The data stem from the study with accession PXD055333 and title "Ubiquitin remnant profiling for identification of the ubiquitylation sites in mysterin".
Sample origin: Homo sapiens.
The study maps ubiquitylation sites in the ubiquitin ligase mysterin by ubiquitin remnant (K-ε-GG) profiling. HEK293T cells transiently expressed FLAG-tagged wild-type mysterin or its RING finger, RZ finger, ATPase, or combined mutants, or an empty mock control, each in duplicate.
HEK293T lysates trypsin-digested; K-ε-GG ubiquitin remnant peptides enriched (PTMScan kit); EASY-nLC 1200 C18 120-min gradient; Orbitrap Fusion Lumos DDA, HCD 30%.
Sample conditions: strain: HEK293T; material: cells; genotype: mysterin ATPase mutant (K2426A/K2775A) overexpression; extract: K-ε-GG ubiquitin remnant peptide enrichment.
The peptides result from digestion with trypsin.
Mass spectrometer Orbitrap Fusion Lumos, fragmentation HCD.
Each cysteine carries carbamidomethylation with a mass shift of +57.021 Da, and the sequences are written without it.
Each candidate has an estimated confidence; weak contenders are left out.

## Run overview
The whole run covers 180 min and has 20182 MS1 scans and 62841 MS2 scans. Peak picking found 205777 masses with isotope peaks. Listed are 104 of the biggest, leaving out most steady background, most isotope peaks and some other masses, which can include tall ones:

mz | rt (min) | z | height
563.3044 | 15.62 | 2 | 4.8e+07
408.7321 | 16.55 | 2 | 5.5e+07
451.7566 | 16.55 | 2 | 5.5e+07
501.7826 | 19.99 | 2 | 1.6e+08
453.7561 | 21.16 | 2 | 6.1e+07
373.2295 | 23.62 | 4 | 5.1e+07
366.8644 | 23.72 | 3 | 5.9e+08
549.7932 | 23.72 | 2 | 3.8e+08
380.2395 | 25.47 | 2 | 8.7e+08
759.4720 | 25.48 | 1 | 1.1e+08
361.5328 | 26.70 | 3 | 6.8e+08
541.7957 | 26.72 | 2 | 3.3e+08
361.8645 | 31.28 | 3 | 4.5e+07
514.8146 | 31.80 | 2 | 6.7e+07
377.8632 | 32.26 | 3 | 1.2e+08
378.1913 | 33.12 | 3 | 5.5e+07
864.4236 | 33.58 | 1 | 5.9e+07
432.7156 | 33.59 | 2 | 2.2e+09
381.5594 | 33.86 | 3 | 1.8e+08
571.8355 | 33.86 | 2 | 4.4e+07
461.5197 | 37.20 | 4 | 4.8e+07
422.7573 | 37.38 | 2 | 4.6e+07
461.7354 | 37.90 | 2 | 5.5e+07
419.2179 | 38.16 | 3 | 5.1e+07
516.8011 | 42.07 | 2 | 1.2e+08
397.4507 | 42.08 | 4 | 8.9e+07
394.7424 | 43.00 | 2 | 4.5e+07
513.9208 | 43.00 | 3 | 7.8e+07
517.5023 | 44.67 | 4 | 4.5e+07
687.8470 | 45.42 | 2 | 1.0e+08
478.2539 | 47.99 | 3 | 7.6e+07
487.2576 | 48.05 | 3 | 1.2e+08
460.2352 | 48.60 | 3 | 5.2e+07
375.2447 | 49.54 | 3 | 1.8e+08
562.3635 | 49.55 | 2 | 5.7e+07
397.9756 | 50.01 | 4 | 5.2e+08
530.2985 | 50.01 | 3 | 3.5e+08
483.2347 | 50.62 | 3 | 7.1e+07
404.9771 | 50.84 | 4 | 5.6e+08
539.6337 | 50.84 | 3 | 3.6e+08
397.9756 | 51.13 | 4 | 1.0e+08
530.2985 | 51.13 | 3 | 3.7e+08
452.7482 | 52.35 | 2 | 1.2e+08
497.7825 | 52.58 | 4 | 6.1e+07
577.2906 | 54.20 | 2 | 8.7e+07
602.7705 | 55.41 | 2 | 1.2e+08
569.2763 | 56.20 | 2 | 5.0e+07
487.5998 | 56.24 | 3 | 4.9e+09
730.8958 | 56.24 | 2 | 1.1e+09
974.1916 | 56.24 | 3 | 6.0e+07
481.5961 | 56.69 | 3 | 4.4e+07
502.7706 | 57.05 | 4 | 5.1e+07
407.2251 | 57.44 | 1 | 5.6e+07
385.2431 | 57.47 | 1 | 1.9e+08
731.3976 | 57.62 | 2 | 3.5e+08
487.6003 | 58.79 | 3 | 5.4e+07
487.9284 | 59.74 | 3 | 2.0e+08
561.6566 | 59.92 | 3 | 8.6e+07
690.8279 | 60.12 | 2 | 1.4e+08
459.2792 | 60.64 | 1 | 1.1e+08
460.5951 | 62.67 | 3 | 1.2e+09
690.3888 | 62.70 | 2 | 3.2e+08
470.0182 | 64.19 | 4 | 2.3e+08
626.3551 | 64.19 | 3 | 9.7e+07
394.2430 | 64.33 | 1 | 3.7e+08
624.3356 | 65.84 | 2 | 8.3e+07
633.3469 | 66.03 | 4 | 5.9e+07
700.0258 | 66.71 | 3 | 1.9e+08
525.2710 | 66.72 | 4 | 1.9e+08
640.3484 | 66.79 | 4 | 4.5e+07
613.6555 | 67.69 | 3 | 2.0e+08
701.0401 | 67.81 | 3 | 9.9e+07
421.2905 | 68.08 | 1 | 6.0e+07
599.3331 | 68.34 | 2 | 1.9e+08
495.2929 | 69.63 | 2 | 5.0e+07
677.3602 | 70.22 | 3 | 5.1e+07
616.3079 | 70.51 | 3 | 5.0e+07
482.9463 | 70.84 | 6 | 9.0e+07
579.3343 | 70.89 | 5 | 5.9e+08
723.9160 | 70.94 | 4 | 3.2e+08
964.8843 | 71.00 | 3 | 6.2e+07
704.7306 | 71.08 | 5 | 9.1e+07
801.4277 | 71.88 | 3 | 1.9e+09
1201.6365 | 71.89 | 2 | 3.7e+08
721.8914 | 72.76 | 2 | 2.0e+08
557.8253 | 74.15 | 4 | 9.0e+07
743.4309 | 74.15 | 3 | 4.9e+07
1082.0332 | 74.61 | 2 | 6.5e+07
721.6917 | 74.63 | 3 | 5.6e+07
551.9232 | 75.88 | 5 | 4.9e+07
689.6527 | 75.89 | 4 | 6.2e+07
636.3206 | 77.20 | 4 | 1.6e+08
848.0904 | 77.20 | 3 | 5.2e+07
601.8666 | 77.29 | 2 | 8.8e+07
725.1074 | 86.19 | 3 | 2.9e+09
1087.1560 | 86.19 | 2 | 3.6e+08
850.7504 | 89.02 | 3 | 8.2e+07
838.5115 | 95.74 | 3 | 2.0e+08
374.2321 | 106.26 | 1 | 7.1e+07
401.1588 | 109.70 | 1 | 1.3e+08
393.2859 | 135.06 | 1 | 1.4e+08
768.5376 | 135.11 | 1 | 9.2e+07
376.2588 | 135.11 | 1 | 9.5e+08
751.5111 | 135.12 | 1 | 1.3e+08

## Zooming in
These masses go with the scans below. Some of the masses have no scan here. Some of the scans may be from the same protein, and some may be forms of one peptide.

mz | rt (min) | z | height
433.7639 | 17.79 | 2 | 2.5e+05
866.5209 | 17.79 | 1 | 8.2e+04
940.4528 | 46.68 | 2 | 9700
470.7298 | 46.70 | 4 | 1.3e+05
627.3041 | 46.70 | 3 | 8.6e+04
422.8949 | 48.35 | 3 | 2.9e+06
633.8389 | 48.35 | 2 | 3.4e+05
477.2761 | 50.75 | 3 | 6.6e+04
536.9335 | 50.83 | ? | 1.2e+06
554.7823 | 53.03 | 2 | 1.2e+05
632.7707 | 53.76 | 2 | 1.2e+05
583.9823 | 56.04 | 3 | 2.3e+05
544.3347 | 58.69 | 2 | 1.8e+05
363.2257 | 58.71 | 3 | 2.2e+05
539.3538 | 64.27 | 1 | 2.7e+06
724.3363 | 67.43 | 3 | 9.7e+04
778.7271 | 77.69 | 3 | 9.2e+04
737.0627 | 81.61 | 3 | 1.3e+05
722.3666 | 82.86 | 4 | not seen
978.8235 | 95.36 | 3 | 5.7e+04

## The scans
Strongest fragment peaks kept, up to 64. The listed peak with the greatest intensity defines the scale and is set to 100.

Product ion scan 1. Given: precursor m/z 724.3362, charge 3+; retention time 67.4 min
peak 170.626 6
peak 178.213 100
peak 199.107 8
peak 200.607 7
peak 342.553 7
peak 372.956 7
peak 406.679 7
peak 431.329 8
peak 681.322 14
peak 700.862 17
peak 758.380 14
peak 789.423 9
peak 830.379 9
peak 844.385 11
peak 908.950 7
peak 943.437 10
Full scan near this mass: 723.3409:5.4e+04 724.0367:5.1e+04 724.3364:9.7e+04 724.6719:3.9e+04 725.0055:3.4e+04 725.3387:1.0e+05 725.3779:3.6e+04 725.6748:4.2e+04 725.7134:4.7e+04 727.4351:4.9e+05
Ranking:
- TPSPEPVDK[GG]DFYSEFGNK - highly likely
Protein: Nischarin (NISCH, Q9Y2I1)
Assigned peaks: 681.322 y6, 844.385 y7, 830.379 y13^2+, 943.437 y15^2+, 199.107 b2

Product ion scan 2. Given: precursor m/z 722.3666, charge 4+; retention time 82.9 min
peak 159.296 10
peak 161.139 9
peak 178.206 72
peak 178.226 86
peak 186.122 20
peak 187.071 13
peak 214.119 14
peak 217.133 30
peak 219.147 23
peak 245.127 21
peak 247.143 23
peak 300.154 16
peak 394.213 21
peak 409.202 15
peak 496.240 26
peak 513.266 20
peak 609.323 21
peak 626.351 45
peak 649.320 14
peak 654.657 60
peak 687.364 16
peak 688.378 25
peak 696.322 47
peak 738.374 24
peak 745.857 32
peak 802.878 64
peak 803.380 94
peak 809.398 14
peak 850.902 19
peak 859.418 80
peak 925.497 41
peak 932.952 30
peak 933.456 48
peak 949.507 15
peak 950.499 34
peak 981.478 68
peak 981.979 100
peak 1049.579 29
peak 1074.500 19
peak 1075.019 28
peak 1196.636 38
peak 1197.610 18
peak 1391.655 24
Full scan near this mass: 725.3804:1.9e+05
Ranking:
- LGEINVIGEPFLNVNCEHIK[GG]SFDK - almost certain
Protein: DNA replication licensing factor MCM4 (MCM4, P33991)
Assigned peaks: 496.240 y4, 738.374 y5, 696.322 y10^2+, 745.857 y11^2+, 802.878 y12^2+, 859.418 y13^2+, 932.952 y14^2+, 981.478 y15^2+, 654.657 y15^3+, 1074.500 y17^2+, 300.154 b3, 626.351 b6, 925.497 b9, 850.902 y13-17^2+, 609.323 b6-17, 186.122 internal NV-28, 187.071 internal GE, 214.119 internal NV, 217.133 internal PF-28, 245.127 internal PF, 803.380 y12^2+ isotope, 933.456 y14^2+ isotope, 981.979 y15^2+ isotope

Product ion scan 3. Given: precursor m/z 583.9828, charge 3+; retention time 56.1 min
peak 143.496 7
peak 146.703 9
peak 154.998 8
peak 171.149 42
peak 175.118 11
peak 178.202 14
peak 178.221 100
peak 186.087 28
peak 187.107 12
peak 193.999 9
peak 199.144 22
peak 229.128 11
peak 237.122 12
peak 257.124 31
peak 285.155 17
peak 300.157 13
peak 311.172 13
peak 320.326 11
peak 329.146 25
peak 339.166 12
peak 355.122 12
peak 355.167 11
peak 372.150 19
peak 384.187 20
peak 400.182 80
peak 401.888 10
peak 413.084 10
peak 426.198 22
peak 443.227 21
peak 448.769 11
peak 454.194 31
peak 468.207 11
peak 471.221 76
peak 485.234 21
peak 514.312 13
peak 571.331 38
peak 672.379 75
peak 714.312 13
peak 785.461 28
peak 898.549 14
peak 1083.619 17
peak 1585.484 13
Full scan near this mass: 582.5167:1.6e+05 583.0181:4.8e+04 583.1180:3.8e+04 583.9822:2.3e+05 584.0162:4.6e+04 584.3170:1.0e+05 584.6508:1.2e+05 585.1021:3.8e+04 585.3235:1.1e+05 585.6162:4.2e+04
Ranking:
- VVTYGM[Oxidation]ANLLTGPK[GG]R - almost certain
Protein: Synaptic vesicle membrane protein VAT-1 homolog (VAT1, Q99536)
Assigned peaks: 175.118 y1, 514.312 y3, 571.331 y4, 672.379 y5, 785.461 y6, 898.549 y7, 1083.619 y9, 199.144 b2, 171.149 a2

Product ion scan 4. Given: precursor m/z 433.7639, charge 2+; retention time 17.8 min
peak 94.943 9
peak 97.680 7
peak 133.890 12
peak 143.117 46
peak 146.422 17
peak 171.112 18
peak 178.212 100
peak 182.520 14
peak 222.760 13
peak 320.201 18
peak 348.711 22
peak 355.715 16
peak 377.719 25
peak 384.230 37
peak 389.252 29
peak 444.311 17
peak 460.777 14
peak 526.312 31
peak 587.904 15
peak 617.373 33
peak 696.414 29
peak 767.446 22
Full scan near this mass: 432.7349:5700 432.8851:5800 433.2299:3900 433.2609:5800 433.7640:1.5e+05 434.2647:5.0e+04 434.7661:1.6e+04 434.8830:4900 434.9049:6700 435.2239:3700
Ranking:
- VAGIHKK[GG] - highly likely
- VAGIHK[GG]K - less likely
Same sequence; the site is what is uncertain.
Protein: Large ribosomal subunit protein eL13 (RPL13, P26373)
Assigned peaks under the best match: 389.252 y2, 526.312 y3, 320.201 y4^2+, 696.414 y5, 348.711 y5^2+, 767.446 y6, 384.230 y6^2+, 171.112 b2, 143.117 a2

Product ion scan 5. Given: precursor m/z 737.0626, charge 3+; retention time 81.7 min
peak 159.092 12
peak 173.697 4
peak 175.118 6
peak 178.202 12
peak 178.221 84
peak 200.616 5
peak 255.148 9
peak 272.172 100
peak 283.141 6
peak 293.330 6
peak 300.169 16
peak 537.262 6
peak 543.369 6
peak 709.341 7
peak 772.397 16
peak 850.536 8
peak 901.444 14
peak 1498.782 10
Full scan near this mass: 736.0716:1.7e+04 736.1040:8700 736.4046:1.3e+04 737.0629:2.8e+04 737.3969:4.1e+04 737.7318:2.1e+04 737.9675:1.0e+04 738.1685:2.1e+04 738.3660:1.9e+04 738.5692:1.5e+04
Ranking:
- WLAQLVK[GG]NLQEGQVTDPR - highly likely
Protein: CCR4-NOT transcription complex subunit 9 (CNOT9, Q92600)
Assigned peaks: 175.118 y1, 272.172 y2, 772.397 y7, 901.444 y8, 1498.782 y12, 300.169 b2, 255.148 y2-17, 159.092 immonium W

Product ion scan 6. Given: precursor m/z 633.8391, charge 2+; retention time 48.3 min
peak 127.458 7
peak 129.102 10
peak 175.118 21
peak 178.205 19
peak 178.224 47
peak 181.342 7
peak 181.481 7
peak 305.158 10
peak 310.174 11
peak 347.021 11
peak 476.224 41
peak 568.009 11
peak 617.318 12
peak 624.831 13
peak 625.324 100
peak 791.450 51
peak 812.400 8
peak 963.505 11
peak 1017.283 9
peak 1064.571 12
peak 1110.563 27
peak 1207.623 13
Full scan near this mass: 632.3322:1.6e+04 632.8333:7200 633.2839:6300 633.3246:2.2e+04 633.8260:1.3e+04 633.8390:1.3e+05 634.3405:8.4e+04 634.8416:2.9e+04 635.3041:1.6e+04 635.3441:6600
Ranking:
- RFGDK[GG]LNFR - almost certain
Protein: Phorbol-12-myristate-13-acetate-induced protein 1 (PMAIP1, Q13794)
Assigned peaks: 175.118 y1, 791.450 y5, 963.505 y7, 1110.563 y8, 476.224 b4, 305.158 y2-17, 624.831 precursor-18^2+, 625.324 precursor-17^2+

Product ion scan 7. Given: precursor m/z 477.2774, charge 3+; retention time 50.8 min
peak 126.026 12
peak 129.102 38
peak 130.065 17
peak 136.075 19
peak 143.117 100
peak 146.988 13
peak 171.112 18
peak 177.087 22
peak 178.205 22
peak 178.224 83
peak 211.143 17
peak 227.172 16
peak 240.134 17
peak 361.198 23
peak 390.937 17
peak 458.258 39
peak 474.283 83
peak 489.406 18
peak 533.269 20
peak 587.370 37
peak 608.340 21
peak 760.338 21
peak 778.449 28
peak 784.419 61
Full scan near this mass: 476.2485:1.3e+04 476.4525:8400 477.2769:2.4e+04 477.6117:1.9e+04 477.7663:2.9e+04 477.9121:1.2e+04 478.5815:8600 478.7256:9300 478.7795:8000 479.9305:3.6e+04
Ranking:
- KLEK[GG]ETIIWR - highly likely
Protein: Gamma-taxilin (TXLNG, Q9NUQ3)
Assigned peaks: 361.198 y2, 474.283 y3, 587.370 y4

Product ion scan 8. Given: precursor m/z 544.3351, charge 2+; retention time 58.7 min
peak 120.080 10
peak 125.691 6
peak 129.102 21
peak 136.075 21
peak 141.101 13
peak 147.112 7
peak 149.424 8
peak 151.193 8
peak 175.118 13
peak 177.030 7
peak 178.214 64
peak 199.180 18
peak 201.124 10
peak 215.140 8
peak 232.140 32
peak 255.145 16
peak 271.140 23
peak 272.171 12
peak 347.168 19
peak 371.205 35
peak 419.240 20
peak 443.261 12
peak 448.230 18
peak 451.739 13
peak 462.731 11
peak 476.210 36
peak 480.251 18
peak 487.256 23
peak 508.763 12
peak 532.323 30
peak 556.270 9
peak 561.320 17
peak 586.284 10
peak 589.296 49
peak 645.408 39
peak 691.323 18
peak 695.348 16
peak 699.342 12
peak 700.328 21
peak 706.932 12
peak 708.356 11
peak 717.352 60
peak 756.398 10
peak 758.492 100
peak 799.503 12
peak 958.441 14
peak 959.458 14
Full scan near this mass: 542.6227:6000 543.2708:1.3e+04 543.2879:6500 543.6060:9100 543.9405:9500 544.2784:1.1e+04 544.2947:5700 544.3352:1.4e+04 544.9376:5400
Ranking:
- SK[GG]LILFPR - almost certain
Protein: Large ribosomal subunit protein eL13 (RPL13, P26373)
Assigned peaks: 175.118 y1, 272.171 y2, 419.240 y3, 532.323 y4, 645.408 y5, 758.492 y6, 443.261 b3, 255.145 y2-17, 120.080 immonium F

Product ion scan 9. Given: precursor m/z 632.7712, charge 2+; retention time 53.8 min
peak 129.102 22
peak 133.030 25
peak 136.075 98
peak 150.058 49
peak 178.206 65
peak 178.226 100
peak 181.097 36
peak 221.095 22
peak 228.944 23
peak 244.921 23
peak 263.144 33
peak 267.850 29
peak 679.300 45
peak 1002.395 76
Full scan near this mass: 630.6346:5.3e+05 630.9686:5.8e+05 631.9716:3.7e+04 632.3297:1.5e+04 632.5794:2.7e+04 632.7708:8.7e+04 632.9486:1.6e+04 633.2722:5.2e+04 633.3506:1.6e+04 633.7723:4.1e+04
Ranking:
- YCK[GG]DGTYIM - highly likely
Protein: Proton-coupled zinc antiporter SLC30A5 (SLC30A5, Q8TAD4)
Assigned peaks: 150.058 y1, 263.144 y2, 1002.395 b7, 136.075 immonium Y

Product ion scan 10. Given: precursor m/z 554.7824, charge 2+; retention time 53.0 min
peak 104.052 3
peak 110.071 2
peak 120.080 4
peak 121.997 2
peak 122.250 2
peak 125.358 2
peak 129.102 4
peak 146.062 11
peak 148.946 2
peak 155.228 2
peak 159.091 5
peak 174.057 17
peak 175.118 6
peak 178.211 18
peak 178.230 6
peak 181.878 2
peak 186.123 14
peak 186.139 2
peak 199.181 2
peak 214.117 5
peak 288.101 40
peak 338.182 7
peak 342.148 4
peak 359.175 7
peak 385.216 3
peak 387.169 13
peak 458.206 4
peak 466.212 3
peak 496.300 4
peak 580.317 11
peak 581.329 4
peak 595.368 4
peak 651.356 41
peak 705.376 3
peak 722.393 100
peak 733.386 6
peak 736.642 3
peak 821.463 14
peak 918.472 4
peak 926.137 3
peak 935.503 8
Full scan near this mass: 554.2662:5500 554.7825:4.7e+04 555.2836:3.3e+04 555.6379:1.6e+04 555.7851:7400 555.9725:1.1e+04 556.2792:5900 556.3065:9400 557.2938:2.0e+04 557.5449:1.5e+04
Ranking:
- [Acetyl]-MNVAAK[GG]YR - almost certain
Protein: Polyadenylate-binding protein 4-like (PABPC4L, P0CB38)
Assigned peaks: 175.118 y1, 338.182 y2, 580.317 y3, 651.356 y4, 722.393 y5, 821.463 y6, 935.503 y7, 174.057 b1, 288.101 b2, 387.169 b3, 458.206 b4, 918.472 y7-17, 146.062 a1, 359.175 a3, 186.123 internal NV-28, 214.117 internal NV, 385.216 internal AAK[GG], 104.052 immonium M

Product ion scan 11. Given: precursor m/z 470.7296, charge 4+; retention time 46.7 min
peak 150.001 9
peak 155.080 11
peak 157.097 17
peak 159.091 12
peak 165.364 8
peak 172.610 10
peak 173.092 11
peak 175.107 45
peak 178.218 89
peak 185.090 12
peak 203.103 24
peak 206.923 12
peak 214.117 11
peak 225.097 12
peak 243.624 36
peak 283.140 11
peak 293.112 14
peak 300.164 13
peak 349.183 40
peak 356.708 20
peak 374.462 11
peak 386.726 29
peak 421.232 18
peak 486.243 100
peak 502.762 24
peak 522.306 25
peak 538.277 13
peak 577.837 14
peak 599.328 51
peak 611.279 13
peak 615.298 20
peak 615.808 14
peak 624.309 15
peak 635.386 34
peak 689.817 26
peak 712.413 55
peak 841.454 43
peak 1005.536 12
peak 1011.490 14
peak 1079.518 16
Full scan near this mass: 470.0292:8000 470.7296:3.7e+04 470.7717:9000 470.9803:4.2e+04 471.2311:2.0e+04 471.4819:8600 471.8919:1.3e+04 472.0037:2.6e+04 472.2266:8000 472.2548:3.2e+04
Ranking:
- TTGK[GG]MENYELIHSSR - almost certain
Protein: Nischarin (NISCH, Q9Y2I1)
Assigned peaks: 349.183 y3, 486.243 y4, 243.624 y4^2+, 599.328 y5, 300.164 y5^2+, 712.413 y6, 356.708 y6^2+, 841.454 y7, 421.232 y7^2+, 502.762 y8^2+, 624.309 y10^2+, 689.817 y11^2+, 203.103 b2, 185.090 b2-18, 615.298 b5-18, 175.107 a2, 225.097 internal HS, 293.112 internal YE

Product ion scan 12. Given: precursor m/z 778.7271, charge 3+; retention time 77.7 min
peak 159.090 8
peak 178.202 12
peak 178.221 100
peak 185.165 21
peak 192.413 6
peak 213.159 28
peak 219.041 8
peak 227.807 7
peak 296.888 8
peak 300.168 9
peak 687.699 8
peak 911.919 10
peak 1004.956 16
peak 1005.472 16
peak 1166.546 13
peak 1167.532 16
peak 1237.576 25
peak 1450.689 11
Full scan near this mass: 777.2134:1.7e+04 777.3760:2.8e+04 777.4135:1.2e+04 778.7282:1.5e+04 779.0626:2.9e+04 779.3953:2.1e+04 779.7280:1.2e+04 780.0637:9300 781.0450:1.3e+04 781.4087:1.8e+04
Ranking:
- LVIWGTDVNVAACK[GG]ENFQR - highly likely
Protein: DNA replication licensing factor MCM4 (MCM4, P33991)
Assigned peaks: 1166.546 y8, 1237.576 y9, 1450.689 y11, 911.919 y15^2+, 1004.956 y16^2+, 213.159 b2, 185.165 a2, 300.168 internal IW, 159.090 immonium W

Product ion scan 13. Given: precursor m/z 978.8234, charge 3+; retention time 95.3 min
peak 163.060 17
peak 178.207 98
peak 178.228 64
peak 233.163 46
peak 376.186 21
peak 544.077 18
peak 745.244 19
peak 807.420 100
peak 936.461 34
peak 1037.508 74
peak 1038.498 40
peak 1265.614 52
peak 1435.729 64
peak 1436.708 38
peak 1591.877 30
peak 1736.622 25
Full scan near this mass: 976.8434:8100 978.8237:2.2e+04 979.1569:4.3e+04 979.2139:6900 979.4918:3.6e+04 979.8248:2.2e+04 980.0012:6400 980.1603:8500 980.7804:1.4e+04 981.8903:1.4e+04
Ranking:
- FIDPLAK[GG]EEENVGIDITEPLYMQR - highly likely
Protein: DNA replication licensing factor MCM4 (MCM4, P33991)
Assigned peaks: 807.420 y6, 936.461 y7, 1037.508 y8, 1265.614 y10, 1435.729 y12, 376.186 b3, 233.163 a2

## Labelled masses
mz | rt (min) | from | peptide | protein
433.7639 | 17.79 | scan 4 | VAGIHKK[GG] (site uncertain) | RPL13
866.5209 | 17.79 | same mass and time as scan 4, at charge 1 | VAGIHKK[GG] (site uncertain) | RPL13
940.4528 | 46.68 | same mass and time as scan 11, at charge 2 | TTGK[GG]MENYELIHSSR | NISCH
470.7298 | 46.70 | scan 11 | TTGK[GG]MENYELIHSSR | NISCH
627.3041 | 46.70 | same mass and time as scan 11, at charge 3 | TTGK[GG]MENYELIHSSR | NISCH
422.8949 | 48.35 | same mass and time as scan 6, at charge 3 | RFGDK[GG]LNFR | PMAIP1
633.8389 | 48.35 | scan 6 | RFGDK[GG]LNFR | PMAIP1
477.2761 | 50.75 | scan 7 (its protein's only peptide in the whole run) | KLEK[GG]ETIIWR | TXLNG (rests on one peptide)
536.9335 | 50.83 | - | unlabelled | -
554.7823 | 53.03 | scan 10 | [Acetyl]-MNVAAK[GG]YR | PABPC4L
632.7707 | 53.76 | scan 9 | YCK[GG]DGTYIM | SLC30A5
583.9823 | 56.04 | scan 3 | VVTYGM[Oxidation]ANLLTGPK[GG]R | VAT1
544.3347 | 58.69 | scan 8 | SK[GG]LILFPR | RPL13
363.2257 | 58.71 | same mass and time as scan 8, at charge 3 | SK[GG]LILFPR | RPL13
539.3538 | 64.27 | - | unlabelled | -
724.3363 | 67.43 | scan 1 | TPSPEPVDK[GG]DFYSEFGNK | NISCH
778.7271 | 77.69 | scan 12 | LVIWGTDVNVAACK[GG]ENFQR | MCM4
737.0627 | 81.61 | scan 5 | WLAQLVK[GG]NLQEGQVTDPR | CNOT9
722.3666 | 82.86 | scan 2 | LGEINVIGEPFLNVNCEHIK[GG]SFDK | MCM4
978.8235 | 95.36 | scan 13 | FIDPLAK[GG]EEENVGIDITEPLYMQR | MCM4

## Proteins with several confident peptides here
- Scans 1 and 11: 2 peptides of Nischarin (NISCH, Q9Y2I1). These scans cover residues 1282-1314 of its 1504 residues.
- Scans 2, 12 and 13: 3 peptides of DNA replication licensing factor MCM4 (MCM4, P33991). These scans cover residues 150-168 and 173-220 of its 863 residues.
- Scans 4 and 8: 2 peptides of Large ribosomal subunit protein eL13 (RPL13, P26373). These scans cover residues 83-89 and 122-129 of its 211 residues.